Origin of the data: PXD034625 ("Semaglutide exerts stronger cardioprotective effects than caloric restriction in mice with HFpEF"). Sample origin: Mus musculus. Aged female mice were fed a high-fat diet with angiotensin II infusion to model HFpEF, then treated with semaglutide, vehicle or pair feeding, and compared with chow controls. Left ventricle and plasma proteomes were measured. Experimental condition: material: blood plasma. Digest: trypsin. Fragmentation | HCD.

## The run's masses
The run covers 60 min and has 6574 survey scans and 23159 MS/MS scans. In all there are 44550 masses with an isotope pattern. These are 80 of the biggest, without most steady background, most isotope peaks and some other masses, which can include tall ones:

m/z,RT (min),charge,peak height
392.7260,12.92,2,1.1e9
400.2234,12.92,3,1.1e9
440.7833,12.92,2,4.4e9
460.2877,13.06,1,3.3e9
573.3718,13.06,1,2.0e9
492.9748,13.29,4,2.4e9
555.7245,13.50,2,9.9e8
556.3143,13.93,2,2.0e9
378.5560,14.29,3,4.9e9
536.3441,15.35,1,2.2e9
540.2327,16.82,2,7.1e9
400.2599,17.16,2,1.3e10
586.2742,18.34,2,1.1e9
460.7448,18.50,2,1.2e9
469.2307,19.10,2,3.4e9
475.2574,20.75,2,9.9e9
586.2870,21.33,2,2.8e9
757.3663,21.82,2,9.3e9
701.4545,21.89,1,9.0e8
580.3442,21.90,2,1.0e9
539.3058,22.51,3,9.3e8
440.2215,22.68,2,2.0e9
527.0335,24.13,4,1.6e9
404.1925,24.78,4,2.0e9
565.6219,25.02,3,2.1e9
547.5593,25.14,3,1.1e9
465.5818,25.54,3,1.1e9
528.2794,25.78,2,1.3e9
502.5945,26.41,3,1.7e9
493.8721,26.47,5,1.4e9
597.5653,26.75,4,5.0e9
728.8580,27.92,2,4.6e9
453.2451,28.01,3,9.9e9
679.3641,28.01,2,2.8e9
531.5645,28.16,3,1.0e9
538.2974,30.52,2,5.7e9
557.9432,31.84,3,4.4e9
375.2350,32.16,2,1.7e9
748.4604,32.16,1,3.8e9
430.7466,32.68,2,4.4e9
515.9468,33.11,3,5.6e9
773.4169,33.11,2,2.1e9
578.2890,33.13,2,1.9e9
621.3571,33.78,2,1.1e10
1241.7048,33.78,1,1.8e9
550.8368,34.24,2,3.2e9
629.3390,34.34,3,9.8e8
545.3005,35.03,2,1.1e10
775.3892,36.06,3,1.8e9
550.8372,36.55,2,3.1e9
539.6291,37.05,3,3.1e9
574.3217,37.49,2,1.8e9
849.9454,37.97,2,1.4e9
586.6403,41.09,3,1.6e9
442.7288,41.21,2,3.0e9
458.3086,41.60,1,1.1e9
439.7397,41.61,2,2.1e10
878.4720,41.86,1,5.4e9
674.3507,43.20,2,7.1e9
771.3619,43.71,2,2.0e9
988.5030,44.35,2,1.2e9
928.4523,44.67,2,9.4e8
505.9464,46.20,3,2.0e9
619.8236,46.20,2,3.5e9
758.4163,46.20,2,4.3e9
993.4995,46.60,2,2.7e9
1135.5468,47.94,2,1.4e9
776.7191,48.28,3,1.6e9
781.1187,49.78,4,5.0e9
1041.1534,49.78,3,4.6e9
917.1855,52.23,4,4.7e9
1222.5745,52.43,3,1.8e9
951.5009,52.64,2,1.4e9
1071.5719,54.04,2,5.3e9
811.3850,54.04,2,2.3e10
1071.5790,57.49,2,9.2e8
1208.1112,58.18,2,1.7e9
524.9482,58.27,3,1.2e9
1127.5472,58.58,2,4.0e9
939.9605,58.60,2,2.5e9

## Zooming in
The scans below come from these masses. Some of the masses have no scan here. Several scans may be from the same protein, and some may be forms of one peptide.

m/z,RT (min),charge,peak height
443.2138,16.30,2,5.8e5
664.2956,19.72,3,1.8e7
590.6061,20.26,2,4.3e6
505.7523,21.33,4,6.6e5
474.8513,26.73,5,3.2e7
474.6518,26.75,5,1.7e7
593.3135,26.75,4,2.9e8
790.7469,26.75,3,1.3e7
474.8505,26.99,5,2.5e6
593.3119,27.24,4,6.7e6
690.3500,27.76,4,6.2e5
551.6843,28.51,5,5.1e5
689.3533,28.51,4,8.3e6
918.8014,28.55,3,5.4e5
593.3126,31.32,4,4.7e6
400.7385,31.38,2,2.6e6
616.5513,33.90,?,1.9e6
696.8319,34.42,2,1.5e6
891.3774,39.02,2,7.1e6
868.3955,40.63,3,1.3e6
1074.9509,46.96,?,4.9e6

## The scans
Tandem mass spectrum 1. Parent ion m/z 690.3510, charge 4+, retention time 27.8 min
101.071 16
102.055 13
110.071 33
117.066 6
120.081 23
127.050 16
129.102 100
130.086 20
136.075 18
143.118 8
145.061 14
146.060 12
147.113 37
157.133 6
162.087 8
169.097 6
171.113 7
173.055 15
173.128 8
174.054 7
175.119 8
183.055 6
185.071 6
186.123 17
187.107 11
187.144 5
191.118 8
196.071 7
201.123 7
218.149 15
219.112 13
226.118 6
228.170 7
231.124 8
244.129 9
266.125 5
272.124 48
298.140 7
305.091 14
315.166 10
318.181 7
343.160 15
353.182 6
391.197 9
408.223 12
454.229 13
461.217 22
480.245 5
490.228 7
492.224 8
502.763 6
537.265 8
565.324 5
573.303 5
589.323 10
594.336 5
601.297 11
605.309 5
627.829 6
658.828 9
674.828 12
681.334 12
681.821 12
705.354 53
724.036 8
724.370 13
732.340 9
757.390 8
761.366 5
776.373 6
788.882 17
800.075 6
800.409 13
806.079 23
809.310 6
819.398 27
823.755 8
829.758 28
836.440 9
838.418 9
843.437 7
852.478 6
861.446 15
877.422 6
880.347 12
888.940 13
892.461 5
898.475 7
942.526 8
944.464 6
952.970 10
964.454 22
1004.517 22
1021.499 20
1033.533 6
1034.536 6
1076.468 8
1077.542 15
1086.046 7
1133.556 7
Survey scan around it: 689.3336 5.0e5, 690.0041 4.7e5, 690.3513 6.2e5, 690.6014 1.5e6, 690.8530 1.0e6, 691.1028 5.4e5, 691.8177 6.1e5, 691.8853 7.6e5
Peak identities:
147.113,y1 +K
218.149,y2 +A
408.223,y3 +W(+3.99)
537.265,y4 +E
705.354,y6 +PA
353.182,y6++
819.398,y7 +N
1004.517,y9 +GK
502.763,y9++
1133.556,y10 +E
674.828,y12++ +NT
732.340,y13++ +D
788.882,y14++ +L
838.418,y15++ +V
888.940,y16++ +T
952.970,y17++ +Q
1021.499,y18++ +H
681.334,y18+++
724.036,y19+++ +K
806.079,y21+++ +FV
829.758,y22+++ +A
173.055,b2 +GD
272.124,b3 +V
343.160,b4 +A
490.228,b5 +F
129.102,y1-H2O
130.086,y1-NH3
201.123,y2-NH3
391.197,y3-NH3
944.464,y17-NH3++
836.440,b8-H2O
145.061,a2
244.129,a3
315.166,a4
143.118,int(VA-CO)
169.097,int(PA)
171.113,int(VA)
186.123,int(GK)
191.118,int(AF-CO)
219.112,int(AF)
228.170,int(VK)
266.125,int(HQ)
298.140,int(PAE)
318.181,int(VAF)
101.071,imm. Q
102.055,imm. E
110.071,imm. H
120.081,imm. F
724.370,y19+++ isotope
Proposed sequence: GDVAFVKHQTVLDNTEGKNPAEW(+3.99)AK 0.90
Source protein: Serotransferrin (Tf, Q921I1)

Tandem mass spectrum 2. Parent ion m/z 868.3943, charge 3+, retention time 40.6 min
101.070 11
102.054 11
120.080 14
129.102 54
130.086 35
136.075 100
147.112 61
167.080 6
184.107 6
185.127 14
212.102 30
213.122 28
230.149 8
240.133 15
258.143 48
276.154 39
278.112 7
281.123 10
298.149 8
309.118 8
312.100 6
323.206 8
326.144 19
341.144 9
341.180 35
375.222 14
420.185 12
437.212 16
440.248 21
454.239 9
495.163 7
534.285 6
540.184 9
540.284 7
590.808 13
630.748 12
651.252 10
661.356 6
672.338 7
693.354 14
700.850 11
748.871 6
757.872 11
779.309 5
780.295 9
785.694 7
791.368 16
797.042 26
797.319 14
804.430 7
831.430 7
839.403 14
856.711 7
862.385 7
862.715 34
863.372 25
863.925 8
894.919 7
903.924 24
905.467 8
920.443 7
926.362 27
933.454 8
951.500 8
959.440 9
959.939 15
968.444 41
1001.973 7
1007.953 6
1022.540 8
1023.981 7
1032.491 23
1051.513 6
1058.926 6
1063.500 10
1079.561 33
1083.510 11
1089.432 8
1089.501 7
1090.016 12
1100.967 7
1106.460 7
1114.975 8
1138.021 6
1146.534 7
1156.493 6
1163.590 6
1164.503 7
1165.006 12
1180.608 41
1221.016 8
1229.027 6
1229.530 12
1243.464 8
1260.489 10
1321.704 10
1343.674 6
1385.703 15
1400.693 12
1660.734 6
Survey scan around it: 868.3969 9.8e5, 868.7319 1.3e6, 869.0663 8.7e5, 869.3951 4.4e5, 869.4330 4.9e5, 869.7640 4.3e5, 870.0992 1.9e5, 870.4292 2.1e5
Peak identities:
147.112,y1 +K
276.154,y2 +E
375.222,y3 +V
804.430,y6 +RC(+57.02)L
951.500,y7 +F
1022.540,y8 +A
1079.561,y9 +G
540.284,y9++
1180.608,y10 +T
590.808,y10++
1343.674,y11 +Y
672.338,y11++
1400.693,y12 +G
700.850,y12++
757.872,y13++ +N
839.403,y14++ +Y
903.924,y15++ +E
968.444,y16++ +E
1032.491,y17++ +K
1146.534,y19++ +NN
797.042,y20+++ +P
312.100,b3 +C(+39.99)AP
540.184,b5 +NN
797.319,b7 +KE
926.362,b8 +E
1089.432,b9 +Y
1260.489,b11 +NG
630.748,b11++
1114.975,b19++
1164.503,b20++ +V
1229.027,b21++ +E
129.102,y1-H2O
130.086,y1-NH3
258.143,y2-H2O
1163.590,y10-NH3
748.871,y13-H2O++
894.919,y15-H2O++
959.440,y16-H2O++
959.939,y16-NH3++
1023.981,y17-NH3++
1138.021,y19-NH3++
651.252,b6-NH3
779.309,b7-H2O
780.295,b7-NH3
1243.464,b11-NH3
1106.460,b19-NH3++
862.385,precursor-H2O+++
862.715,precursor-NH3+++
184.107,int(PN-CO)
212.102,int(PN)
278.112,int(YN)
326.144,int(PNN)
454.239,int(PNNK)
102.054,imm. E
120.080,imm. F
136.075,imm. Y
1165.006,b20++ isotope
1229.530,b21++ isotope
Proposed sequence: C(+39.99)APNNKEEYNGYTGAFRC(+57.02)LVEK 0.70 or something else 0.30
Source protein: Serotransferrin (Tf, Q921I1), if the peptide is right

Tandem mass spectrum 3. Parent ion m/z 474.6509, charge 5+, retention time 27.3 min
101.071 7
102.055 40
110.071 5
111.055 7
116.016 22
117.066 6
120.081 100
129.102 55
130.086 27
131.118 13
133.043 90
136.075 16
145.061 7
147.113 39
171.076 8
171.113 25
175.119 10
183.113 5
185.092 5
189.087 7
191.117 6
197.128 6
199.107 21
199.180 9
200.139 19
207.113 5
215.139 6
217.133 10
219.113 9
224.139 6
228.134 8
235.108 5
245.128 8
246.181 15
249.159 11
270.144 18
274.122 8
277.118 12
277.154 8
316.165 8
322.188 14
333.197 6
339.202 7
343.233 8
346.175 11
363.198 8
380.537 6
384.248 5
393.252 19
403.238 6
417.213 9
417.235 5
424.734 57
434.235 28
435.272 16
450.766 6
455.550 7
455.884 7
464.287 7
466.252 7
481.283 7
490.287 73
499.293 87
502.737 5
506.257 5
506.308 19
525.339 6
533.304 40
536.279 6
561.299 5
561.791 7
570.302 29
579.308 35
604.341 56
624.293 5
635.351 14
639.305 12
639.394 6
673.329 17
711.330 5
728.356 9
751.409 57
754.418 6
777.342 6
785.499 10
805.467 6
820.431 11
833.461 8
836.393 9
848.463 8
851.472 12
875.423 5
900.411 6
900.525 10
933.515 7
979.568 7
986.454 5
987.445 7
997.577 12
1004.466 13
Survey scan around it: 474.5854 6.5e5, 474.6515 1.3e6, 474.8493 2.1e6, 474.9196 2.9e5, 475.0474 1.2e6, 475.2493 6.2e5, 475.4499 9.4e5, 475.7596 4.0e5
Peak identities: none made
Proposed sequence: unidentified

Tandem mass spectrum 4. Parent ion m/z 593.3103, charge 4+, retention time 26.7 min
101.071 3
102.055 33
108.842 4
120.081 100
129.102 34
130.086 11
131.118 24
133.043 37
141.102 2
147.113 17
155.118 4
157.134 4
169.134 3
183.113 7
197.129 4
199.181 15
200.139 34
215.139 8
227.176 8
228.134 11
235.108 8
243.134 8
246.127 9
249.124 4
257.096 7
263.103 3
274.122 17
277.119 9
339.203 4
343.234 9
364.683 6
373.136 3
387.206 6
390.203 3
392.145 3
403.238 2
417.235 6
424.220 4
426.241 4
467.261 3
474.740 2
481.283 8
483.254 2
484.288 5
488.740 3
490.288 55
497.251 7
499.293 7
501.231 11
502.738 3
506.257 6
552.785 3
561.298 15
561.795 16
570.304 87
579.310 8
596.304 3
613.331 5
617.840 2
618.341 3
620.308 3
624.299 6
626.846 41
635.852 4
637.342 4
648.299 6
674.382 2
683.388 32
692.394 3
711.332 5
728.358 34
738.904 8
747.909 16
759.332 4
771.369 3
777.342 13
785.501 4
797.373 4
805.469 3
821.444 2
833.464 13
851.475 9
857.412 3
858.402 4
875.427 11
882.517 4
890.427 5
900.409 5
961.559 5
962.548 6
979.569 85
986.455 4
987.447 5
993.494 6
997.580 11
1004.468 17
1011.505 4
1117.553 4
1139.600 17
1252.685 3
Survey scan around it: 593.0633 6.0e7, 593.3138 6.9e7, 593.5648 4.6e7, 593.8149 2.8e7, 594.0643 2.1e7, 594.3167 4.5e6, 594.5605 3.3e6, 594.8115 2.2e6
Peak identities: none made
Proposed sequence: no peptide assigned

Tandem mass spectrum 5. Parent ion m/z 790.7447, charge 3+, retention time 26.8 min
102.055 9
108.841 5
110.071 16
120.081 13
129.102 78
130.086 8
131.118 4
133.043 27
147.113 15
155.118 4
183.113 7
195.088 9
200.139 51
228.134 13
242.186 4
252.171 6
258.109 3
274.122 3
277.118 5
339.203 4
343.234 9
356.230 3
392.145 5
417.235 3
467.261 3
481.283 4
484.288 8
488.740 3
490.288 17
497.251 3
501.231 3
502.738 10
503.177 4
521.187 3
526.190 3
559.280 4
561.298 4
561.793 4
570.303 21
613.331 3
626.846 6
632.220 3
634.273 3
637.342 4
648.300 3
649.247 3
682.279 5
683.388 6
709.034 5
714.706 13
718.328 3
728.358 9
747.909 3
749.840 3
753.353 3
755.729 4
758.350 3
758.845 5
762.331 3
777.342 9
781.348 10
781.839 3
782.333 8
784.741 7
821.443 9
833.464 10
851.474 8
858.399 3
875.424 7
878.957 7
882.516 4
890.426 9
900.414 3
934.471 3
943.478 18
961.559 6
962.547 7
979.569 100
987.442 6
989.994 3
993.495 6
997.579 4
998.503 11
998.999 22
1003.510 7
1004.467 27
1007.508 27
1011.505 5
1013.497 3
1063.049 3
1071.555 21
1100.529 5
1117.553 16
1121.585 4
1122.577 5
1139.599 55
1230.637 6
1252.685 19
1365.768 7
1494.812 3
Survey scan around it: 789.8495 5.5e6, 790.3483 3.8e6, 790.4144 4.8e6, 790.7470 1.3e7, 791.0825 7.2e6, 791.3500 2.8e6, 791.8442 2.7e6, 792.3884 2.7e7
Peak identities: none made
Proposed sequence: unknown

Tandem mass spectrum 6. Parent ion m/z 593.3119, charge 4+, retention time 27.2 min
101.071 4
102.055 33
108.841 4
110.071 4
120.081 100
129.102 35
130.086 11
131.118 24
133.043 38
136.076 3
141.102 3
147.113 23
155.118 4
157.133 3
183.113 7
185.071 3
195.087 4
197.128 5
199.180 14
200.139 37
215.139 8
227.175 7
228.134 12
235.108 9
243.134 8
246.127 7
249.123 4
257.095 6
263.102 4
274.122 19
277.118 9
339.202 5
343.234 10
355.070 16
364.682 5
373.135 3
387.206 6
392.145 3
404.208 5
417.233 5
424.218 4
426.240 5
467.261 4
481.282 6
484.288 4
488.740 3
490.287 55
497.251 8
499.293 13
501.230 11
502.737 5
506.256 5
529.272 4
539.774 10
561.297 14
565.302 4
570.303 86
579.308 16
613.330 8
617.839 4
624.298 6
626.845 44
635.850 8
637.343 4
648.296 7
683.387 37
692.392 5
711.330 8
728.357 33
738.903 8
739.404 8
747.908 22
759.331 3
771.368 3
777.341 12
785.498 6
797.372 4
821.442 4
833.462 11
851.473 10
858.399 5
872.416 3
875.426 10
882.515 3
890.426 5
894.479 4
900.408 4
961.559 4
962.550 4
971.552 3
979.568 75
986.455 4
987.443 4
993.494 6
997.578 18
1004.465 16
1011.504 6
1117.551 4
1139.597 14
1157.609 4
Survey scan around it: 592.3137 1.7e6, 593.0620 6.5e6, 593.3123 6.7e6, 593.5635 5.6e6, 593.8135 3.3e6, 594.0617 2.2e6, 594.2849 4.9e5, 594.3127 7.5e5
Peak identities: none made
Proposed sequence: no confident match

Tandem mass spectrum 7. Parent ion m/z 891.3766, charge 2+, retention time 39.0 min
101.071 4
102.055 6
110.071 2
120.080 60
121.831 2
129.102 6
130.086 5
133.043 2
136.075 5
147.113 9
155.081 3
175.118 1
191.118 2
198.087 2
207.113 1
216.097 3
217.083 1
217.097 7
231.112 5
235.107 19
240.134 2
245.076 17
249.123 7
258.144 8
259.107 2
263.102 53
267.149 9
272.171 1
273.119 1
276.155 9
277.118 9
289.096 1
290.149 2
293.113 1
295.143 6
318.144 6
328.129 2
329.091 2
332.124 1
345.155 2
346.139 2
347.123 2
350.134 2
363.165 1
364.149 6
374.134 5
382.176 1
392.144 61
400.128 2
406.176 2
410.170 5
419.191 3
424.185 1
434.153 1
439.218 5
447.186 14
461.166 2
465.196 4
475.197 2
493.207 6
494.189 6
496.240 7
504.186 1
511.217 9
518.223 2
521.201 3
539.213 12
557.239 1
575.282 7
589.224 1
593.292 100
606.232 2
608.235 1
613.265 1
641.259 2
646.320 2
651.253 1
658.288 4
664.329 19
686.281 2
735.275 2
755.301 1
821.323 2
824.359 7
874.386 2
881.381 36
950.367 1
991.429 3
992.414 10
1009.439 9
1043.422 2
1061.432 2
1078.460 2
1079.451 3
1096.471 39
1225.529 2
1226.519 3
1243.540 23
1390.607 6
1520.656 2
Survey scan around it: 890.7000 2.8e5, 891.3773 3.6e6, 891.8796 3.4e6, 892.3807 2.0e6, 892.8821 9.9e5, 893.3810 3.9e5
Peak identities:
147.113,y1 +K
276.155,y2 +E
439.218,y3 +Y
496.240,y4 +G
593.292,y5 +P
664.329,y6 +A
824.359,y7 +C(+57.02)
881.381,y8 +G
1009.439,y9 +Q
1096.471,y10 +S
1243.540,y11 +F
1390.607,y12 +F
263.102,b2 +FD
392.144,b3 +E
539.213,b4 +F
686.281,b5 +F
129.102,y1-H2O
130.086,y1-NH3
258.144,y2-H2O
575.282,y5-H2O
646.320,y6-H2O
991.429,y9-H2O
992.414,y9-NH3
1078.460,y10-H2O
1079.451,y10-NH3
1225.529,y11-H2O
1226.519,y11-NH3
613.265,y11-H2O++
374.134,b3-H2O
521.201,b4-H2O
755.301,b6-H2O
235.107,a2
364.149,a3
511.217,a4
658.288,a5
155.081,int(PG)
198.087,int(SQ-H2O)
216.097,int(SQ)
217.083,int(DE-CO)
245.076,int(DE)
249.123,int(EF-CO)
259.107,int(EF-H2O)
267.149,int(FF-CO)
273.119,int(SQG)
277.118,int(EF)
289.096,int(GC(+57.02)A)
293.113,int(YE)
295.143,int(FF)
318.144,int(PGY)
332.124,int(GYE-H2O)
345.155,int(FSQ-H2O)
350.134,int(GYE)
363.165,int(FSQ)
382.176,int(FFS)
406.176,int(EFF-H2O)
424.185,int(EFF)
447.186,int(PGYE)
101.071,imm. Q
102.055,imm. E
120.080,imm. F
133.043,imm. C(cam)
136.075,imm. Y
Proposed sequence: FDEFFSQGC(+57.02)APGYEK 0.99
Source protein: Serotransferrin (Tf, Q921I1)

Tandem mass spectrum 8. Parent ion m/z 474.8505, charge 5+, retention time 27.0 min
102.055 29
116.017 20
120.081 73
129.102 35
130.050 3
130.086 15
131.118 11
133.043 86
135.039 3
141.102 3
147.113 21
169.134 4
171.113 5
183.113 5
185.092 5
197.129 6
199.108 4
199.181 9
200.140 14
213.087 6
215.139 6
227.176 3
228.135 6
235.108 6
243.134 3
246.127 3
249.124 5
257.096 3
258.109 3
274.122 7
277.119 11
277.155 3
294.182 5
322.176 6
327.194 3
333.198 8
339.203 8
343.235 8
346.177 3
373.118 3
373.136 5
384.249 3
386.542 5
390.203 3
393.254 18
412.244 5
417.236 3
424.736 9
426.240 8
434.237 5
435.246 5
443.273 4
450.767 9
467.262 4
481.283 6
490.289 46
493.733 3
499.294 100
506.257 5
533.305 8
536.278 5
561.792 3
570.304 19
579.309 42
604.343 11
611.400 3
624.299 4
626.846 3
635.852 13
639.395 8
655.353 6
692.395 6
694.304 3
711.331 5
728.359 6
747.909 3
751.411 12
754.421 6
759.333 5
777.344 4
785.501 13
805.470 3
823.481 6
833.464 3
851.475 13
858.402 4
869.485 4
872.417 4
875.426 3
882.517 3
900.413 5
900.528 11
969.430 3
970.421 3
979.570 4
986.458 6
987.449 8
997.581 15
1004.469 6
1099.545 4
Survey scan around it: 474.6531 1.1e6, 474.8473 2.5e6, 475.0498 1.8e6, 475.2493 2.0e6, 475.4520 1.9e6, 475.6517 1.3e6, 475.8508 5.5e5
Peak identities: none made
Proposed sequence: no confident match

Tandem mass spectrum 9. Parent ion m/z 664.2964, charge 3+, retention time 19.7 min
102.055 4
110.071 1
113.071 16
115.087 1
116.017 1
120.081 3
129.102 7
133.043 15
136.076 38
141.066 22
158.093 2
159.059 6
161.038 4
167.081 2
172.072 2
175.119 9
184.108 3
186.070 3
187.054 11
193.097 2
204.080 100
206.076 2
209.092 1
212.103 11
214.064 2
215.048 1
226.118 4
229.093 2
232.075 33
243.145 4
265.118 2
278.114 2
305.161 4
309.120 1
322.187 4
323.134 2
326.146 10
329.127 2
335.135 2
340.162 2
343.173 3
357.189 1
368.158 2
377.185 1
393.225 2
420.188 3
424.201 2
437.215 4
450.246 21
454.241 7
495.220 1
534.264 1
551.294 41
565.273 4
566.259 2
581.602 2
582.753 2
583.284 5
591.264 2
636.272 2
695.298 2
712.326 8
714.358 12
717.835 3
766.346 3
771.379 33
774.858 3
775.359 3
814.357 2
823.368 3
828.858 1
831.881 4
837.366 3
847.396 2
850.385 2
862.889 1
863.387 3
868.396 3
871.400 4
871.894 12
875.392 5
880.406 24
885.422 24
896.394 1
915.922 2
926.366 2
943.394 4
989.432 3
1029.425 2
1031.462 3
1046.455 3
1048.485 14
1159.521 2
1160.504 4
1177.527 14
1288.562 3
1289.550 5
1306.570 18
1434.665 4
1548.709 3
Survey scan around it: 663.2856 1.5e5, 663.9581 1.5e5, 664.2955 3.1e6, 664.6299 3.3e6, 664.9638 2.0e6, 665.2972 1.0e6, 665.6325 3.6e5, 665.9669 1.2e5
Peak identities:
175.119,y1 +R
322.187,y2 +F
393.225,y3 +A
450.246,y4 +G
551.294,y5 +T
714.358,y6 +Y
771.379,y7 +G
885.422,y8 +N
1048.485,y9 +Y
1177.527,y10 +E
1306.570,y11 +E
1434.665,y12 +K
717.835,y12++
1548.709,y13 +N
774.858,y13++
831.881,y14++ +N
880.406,y15++ +P
915.922,y16++ +A
232.075,b2 +C(+57.02)A
329.127,b3 +P
814.357,b7
943.394,b8 +E
158.093,y1-NH3
305.161,y2-NH3
534.264,y5-NH3
377.185,y7-H2O++
868.396,y8-NH3
1031.462,y9-NH3
1159.521,y10-H2O
1160.504,y10-NH3
1288.562,y11-H2O
1289.550,y11-NH3
766.346,y13-NH3++
823.368,y14-NH3++
871.400,y15-H2O++
871.894,y15-NH3++
214.064,b2-H2O
926.366,b8-NH3
133.043,a1
204.080,a2
172.072,int(NG)
184.108,int(PN-CO)
212.103,int(PN)
229.093,int(NN)
243.145,int(NK)
265.118,int(YT)
278.114,int(YN)
326.146,int(PNN)
335.135,int(YNG)
357.189,int(NNK)
454.241,int(PNNK)
583.284,int(PNNKE)
712.326,int(PNNKEE)
102.055,imm. E
120.081,imm. F
136.076,imm. Y
775.359,y13++ isotope
Proposed sequence: C(+57.02)APNNKEEYNGYTGAFR 0.99
Source protein: Serotransferrin (Tf, Q921I1)

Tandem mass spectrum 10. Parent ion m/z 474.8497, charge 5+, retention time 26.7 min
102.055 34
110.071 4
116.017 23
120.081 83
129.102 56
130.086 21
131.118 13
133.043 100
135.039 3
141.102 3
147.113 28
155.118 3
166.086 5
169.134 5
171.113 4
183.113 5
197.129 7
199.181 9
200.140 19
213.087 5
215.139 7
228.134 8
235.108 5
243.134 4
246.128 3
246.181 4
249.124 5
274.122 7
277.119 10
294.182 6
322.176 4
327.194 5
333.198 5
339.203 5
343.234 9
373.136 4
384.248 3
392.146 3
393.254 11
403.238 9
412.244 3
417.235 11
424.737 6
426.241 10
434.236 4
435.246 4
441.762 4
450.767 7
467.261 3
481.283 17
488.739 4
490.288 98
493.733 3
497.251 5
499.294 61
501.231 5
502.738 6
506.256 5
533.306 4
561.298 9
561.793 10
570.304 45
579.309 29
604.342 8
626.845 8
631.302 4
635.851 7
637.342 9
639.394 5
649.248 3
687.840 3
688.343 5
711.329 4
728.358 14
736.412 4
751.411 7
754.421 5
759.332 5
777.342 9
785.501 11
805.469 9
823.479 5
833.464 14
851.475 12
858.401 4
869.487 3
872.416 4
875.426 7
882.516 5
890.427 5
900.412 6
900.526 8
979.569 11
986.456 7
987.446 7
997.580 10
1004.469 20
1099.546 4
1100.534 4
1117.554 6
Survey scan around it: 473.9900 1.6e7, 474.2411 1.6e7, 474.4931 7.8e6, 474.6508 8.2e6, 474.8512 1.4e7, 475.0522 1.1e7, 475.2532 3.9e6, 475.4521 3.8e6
Peak identities: none made
Proposed sequence: not identified

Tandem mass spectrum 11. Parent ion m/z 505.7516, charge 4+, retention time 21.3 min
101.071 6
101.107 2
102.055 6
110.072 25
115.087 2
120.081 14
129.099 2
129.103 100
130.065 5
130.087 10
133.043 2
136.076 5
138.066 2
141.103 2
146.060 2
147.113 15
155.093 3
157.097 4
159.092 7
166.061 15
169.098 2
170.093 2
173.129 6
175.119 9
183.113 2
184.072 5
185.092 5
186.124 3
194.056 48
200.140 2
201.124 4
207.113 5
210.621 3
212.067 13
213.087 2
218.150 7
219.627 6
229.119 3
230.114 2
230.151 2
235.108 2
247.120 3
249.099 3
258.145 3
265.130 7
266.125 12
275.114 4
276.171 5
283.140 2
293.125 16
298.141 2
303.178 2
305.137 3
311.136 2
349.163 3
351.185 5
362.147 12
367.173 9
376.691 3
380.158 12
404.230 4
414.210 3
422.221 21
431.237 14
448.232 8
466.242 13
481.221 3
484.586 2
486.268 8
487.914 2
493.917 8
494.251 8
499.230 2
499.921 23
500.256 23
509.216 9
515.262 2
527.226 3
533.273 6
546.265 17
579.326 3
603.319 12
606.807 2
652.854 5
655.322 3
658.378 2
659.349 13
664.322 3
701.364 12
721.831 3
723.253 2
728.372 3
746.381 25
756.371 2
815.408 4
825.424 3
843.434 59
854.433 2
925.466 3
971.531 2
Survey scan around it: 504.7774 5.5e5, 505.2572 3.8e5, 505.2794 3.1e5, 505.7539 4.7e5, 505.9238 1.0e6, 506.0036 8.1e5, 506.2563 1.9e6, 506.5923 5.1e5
Peak identities:
147.113,y1 +K
218.150,y2 +A
404.230,y3 +W
533.273,y4 +E
701.364,y6 +PA
351.185,y6++
815.408,y7 +N
606.807,y11++
414.210,y15++++
266.125,b2 +HQ
367.173,b3 +T
466.242,b4 +V
579.326,b5 +L
129.103,y1-H2O
130.087,y1-NH3
200.140,y2-H2O
201.124,y2-NH3
515.262,y4-H2O
249.099,b2-NH3
349.163,b3-H2O
448.232,b4-H2O
101.071,imm. Q
101.107,imm. K
102.055,imm. E
110.072,imm. H
159.092,imm. W
Proposed sequence: HQTVLDNT(-18.01)EGKNPAEWAK 0.55 or HQTVLDNTE(-18.01)GKNPAEWAK 0.20 or HQTVLD(-18.01)NTEGKNPAEWAK 0.10 or something else 0.15
Source protein: Serotransferrin (Tf, Q921I1)

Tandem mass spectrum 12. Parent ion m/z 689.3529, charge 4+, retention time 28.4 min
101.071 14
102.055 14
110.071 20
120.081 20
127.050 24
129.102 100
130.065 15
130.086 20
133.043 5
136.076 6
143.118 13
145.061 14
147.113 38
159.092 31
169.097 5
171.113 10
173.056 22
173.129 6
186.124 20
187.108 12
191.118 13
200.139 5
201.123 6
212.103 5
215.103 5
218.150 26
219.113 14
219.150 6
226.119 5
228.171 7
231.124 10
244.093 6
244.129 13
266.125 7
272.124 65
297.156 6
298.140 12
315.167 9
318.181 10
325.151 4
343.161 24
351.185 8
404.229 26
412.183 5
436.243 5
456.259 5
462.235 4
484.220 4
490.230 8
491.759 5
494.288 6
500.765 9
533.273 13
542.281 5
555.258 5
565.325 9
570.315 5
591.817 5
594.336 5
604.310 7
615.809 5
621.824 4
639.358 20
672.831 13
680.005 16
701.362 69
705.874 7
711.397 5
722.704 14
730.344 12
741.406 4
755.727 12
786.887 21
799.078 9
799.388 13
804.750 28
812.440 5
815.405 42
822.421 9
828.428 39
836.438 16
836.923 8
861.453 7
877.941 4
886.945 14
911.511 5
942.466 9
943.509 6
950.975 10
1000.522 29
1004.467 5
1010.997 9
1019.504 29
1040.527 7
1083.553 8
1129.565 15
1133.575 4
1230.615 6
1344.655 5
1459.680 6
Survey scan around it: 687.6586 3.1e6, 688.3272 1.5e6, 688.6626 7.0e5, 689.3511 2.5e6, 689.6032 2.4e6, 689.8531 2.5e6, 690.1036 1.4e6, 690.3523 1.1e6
Compared with scan 1, this peptide measures about 3.99 Da lighter. Shared peaks include that scan's b2, b3, b4, b5, y1 and y2. Shifted by that mass, divided by the ion's charge: that scan's y3 to 404.229, y4 to 533.273, y6 to 701.362, y6++ to 351.185, y7 to 815.405.
Peak identities:
147.113,y1 +K
218.150,y2 +A
404.229,y3 +W
533.273,y4 +E
604.310,y5 +A
701.362,y6 +P
351.185,y6++
815.405,y7 +N
943.509,y8 +K
1000.522,y9 +G
500.765,y9++
1129.565,y10 +E
1230.615,y11 +T
615.809,y11++
1344.655,y12 +N
672.831,y12++
1459.680,y13 +D
730.344,y13++
786.887,y14++ +L
886.945,y16++ +TV
950.975,y17++ +Q
1019.504,y18++ +H
680.005,y18+++
722.704,y19+++ +K
755.727,y20+++ +V
804.750,y21+++ +F
828.428,y22+++ +A
861.453,y23+++ +V
173.056,b2 +GD
272.124,b3 +V
343.161,b4 +A
490.230,b5 +F
491.759,b9++
1083.553,b10 +T
542.281,b10++
591.817,b11++ +V
705.874,b13++ +LD
877.941,b16++ +NTE
129.102,y1-H2O
130.086,y1-NH3
200.139,y2-H2O
201.123,y2-NH3
942.466,y17-NH3++
1010.997,y18-NH3++
325.151,b4-H2O
836.438,b8-H2O
639.358,b12-H2O++
145.061,a2
244.129,a3
315.167,a4
462.235,a5
143.118,int(VA-CO)
169.097,int(PA)
171.113,int(VA)
186.124,int(GK)
187.108,int(DV-CO)
191.118,int(AF-CO)
212.103,int(NP)
215.103,int(DV)
219.113,int(AF)
228.171,int(VK)
266.125,int(HQ)
298.140,int(PAE)
318.181,int(VAF)
412.183,int(NPAE)
484.220,int(PAEW)
555.258,int(PAEWA)
101.071,imm. Q
102.055,imm. E
110.071,imm. H
120.081,imm. F
159.092,imm. W
Proposed sequence: GDVAFVKHQTVLDNTEGKNPAEWAK 0.99
Source protein: Serotransferrin (Tf, Q921I1)

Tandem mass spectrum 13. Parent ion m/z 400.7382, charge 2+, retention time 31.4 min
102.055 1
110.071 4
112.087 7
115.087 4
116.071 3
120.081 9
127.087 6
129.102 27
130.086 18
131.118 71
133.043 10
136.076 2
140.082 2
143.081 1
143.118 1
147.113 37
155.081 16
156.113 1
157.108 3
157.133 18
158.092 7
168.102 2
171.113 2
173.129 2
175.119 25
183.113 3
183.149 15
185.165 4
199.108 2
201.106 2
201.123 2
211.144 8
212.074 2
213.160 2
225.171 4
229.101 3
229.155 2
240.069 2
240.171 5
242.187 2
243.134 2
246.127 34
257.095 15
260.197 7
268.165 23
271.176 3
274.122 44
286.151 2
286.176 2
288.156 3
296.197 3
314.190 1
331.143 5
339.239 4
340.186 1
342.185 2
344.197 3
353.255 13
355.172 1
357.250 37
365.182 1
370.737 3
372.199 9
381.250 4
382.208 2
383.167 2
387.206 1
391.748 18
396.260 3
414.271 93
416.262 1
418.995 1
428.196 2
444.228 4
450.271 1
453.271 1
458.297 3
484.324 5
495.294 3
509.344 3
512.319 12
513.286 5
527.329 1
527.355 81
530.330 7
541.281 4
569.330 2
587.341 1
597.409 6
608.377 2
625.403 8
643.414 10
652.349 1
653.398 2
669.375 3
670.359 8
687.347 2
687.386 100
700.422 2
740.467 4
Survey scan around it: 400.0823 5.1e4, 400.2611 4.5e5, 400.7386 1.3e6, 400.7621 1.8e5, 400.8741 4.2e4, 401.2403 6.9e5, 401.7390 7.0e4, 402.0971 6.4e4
Peak identities:
147.113,y1 +K
260.197,y2 +L
357.250,y3 +P
414.271,y4 +G
527.355,y5 +I
687.386,y6 +C(+57.02)
344.197,y6++
274.122,b2 +LC(+57.02)
387.206,b3 +I
444.228,b4 +G
541.281,b5 +P
129.102,y1-H2O
130.086,y1-NH3
242.187,y2-H2O
339.239,y3-H2O
396.260,y4-H2O
670.359,y6-NH3
246.127,a2
513.286,a5
127.087,int(GP-CO)
143.118,int(IG-CO)
155.081,int(GP)
171.113,int(IG)
183.149,int(PL-CO)
211.144,int(PL)
268.165,int(IGP)
331.143,int(C(+57.02)IG)
381.250,int(IGPL)
428.196,int(C(+57.02)IGP)
133.043,imm. C(cam)
Proposed sequence: LC(+57.02)IGPLK 0.99
Source protein: Serotransferrin (Tf, Q921I1)

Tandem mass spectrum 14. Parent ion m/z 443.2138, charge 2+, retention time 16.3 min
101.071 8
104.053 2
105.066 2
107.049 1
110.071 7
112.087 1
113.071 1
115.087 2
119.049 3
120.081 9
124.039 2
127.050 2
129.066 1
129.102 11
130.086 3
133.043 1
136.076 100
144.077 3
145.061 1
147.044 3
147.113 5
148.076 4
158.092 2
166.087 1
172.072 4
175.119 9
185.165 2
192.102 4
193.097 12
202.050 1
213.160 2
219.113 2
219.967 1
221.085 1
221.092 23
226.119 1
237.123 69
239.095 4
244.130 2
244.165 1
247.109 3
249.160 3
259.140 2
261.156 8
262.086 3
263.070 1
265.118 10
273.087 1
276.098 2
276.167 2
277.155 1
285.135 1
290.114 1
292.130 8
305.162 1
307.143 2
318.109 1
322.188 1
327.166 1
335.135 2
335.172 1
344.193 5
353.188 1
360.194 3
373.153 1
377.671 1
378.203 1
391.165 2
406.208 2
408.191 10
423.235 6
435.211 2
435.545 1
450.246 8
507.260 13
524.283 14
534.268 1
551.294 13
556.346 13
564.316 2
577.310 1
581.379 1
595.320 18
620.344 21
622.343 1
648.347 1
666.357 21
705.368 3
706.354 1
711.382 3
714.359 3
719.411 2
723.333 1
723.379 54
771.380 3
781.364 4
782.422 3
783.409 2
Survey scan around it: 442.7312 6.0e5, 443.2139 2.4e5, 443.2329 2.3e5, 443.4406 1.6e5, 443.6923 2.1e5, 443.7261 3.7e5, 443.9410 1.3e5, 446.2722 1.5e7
Compared with scan 9, the neutral mass is about 1105.45 Da lighter. The peaks in common include that scan's y1, y2, y4, y5, y6 and y7.
Peak identities:
175.119,y1 +R
322.188,y2 +F
450.246,y4 +GA
551.294,y5 +T
714.359,y6 +Y
771.380,y7 +G
172.072,b2 +NG
335.135,b3 +Y
158.092,y1-NH3
305.162,y2-NH3
534.268,y5-NH3
318.109,b3-NH3
144.077,a2
307.143,a3
112.087,imm. R-NH3
120.081,imm. F
136.076,imm. Y
Proposed sequence: NGYTGAFR 0.90
Source protein: Serotransferrin (Tf, Q921I1)

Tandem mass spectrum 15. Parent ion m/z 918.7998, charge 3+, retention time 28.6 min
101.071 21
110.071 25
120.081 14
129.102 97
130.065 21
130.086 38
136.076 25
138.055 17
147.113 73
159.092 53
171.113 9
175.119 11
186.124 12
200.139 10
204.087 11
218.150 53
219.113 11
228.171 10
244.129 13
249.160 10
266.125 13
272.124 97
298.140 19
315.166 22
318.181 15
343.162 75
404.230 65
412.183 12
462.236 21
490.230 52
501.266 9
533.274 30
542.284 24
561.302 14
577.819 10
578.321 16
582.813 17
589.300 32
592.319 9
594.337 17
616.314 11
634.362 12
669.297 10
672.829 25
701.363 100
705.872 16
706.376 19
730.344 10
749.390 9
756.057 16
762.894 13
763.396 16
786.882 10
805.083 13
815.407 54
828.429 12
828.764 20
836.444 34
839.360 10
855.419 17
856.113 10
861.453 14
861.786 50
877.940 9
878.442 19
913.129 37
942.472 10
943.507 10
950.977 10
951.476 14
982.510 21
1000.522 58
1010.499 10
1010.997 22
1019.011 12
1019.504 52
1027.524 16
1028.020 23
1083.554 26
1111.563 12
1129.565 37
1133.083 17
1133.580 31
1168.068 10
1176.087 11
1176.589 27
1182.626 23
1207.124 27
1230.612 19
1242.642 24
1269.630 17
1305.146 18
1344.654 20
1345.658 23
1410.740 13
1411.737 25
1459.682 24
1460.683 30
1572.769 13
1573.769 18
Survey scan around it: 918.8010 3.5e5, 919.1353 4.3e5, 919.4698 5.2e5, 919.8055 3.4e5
The same neutral mass as scan 12, in a different charge state and at about the same time. Recurring here: that scan's y12++, y13, y13++, y14++, y17++, y18++, y22+++ and y23+++.
Peak identities:
147.113,y1 +K
218.150,y2 +A
404.230,y3 +W
533.274,y4 +E
701.363,y6 +PA
815.407,y7 +N
943.507,y8 +K
1000.522,y9 +G
1129.565,y10 +E
1230.612,y11 +T
1344.654,y12 +N
672.829,y12++
1459.682,y13 +D
730.344,y13++
1572.769,y14 +L
786.882,y14++
950.977,y17++ +QTV
1019.504,y18++ +H
1133.083,y20++ +VK
828.429,y22+++ +AF
861.453,y23+++ +V
272.124,b3 +GDV
343.162,b4 +A
490.230,b5 +F
589.300,b6 +V
982.510,b9 +KHQ
1083.554,b10 +T
542.284,b10++
1182.626,b11 +V
1410.740,b13 +LD
705.872,b13++
762.894,b14++ +N
877.940,b16++ +TE
1027.524,b19++ +GKN
1111.563,b21++ +PA
1176.087,b22++ +E
129.102,y1-H2O
130.086,y1-NH3
200.139,y2-H2O
1010.499,y18-H2O++
1010.997,y18-NH3++
836.444,b8-H2O
582.813,b11-H2O++
1019.011,b19-NH3++
244.129,a3
315.166,a4
462.236,a5
561.302,a6
913.129,precursor-NH3+++
171.113,int(VA)
186.124,int(GK)
219.113,int(AF)
228.171,int(VK)
266.125,int(HQ)
298.140,int(PAE)
318.181,int(VAF)
412.183,int(NPAE)
101.071,imm. Q
110.071,imm. H
120.081,imm. F
159.092,imm. W
706.376,b13++ isotope
763.396,b14++ isotope
828.764,y22+++ isotope
878.442,b16++ isotope
951.476,y17++ isotope
1028.020,b19++ isotope
1133.580,y20++ isotope
1176.589,b22++ isotope
1345.658,y12 isotope
1460.683,y13 isotope
1573.769,y14 isotope
Proposed sequence: GDVAFVKHQTVLDNTEGKNPAEWAK 0.99
Source protein: Serotransferrin (Tf, Q921I1)

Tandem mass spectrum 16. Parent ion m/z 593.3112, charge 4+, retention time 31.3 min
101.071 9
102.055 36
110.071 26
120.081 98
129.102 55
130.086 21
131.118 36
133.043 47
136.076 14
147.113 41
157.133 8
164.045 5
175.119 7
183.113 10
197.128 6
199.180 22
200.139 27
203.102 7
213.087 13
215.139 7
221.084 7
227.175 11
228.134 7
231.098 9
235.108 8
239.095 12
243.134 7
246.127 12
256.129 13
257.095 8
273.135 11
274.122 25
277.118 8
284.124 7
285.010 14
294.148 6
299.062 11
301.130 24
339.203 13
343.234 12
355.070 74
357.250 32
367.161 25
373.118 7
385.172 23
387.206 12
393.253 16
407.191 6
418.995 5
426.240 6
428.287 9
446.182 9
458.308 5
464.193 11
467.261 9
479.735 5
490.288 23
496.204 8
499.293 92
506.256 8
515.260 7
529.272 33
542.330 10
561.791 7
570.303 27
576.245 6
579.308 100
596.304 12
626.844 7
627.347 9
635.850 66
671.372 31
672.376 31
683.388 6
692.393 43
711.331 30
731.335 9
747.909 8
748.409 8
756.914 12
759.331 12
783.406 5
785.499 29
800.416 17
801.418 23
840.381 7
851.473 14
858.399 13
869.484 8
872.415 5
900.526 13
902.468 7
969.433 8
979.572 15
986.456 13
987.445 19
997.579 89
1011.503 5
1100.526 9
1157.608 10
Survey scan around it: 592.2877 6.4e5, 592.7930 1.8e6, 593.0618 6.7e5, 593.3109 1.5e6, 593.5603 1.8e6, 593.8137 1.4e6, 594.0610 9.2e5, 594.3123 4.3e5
Peak identities:
147.113,y1 +K
343.234,y3 +PV
785.499,y7
393.253,y7++
900.526,y8 +D
997.579,y9 +P
499.293,y9++
1157.608,y10 +C(+57.02)
579.308,y10++
635.850,y11++ +L
692.393,y12++ +L
756.914,y13++ +E
228.134,b2 +NL
467.261,b4 +KQ(-17.03)
596.304,b5 +E
711.331,b6 +D
858.399,b7 +F
987.445,b8 +E
1100.526,b9 +L
129.102,y1-H2O
130.086,y1-NH3
979.572,y9-H2O
490.288,y9-H2O++
570.303,y10-H2O++
626.844,y11-H2O++
683.388,y12-H2O++
747.909,y13-H2O++
339.203,b3-NH3
840.381,b7-H2O
969.433,b8-H2O
200.139,a2
197.128,int(PV)
199.180,int(LL-CO)
213.087,int(PD)
215.139,int(EL-CO)
227.175,int(LL)
243.134,int(EL)
246.127,int(LC(+57.02)-CO)
274.122,int(LC(+57.02))
277.118,int(FE)
373.118,int(C(+57.02)PD)
387.206,int(LLC(+57.02))
102.055,imm. E
120.081,imm. F
133.043,imm. C(cam)
627.347,y11-H2O++ isotope
748.409,y13-H2O++ isotope
Proposed sequence: NLKQ(-17.03)EDFELLC(+57.02)PDGTRKPVK 0.45 or N(-17.03)LKQEDFELLC(+57.02)PDGTRKPVK 0.25 or something else 0.30
Source protein: Serotransferrin (Tf, Q921I1), if the peptide is right

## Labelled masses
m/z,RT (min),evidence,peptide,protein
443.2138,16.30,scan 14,NGYTGAFR,Tf
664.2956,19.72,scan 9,C(+57.02)APNNKEEYNGYTGAFR,Tf
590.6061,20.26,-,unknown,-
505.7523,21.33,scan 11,HQTVLDNT(-18.01)EGKNPAEWAK (site uncertain),Tf
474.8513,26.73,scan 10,unknown,-
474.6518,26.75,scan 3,unknown,-
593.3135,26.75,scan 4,unknown,-
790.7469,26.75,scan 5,unknown,-
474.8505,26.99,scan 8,unknown,-
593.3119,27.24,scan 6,unknown,-
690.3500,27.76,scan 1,GDVAFVKHQTVLDNTEGKNPAEW(+3.99)AK,Tf
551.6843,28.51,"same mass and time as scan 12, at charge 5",GDVAFVKHQTVLDNTEGKNPAEWAK,Tf
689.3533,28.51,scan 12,GDVAFVKHQTVLDNTEGKNPAEWAK,Tf
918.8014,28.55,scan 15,GDVAFVKHQTVLDNTEGKNPAEWAK,Tf
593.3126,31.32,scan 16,NLKQ(-17.03)EDFELLC(+57.02)PDGTRKPVK (only a guess),"Tf, if the peptide is right"
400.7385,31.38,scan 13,LC(+57.02)IGPLK,Tf
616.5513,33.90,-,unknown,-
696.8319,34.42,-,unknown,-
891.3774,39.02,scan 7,FDEFFSQGC(+57.02)APGYEK,Tf
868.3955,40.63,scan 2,C(+39.99)APNNKEEYNGYTGAFRC(+57.02)LVEK (uncertain),"Tf, if the peptide is right"
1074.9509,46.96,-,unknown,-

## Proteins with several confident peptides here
- Scans 1, 7, 9, 11, 12, 13, 14 and 15: 6 peptides of Serotransferrin (Tf, Q921I1). These scans cover residues 498-512, 519-542 and 548-572 of its 697 residues. Scans 2 and 16 may belong here too.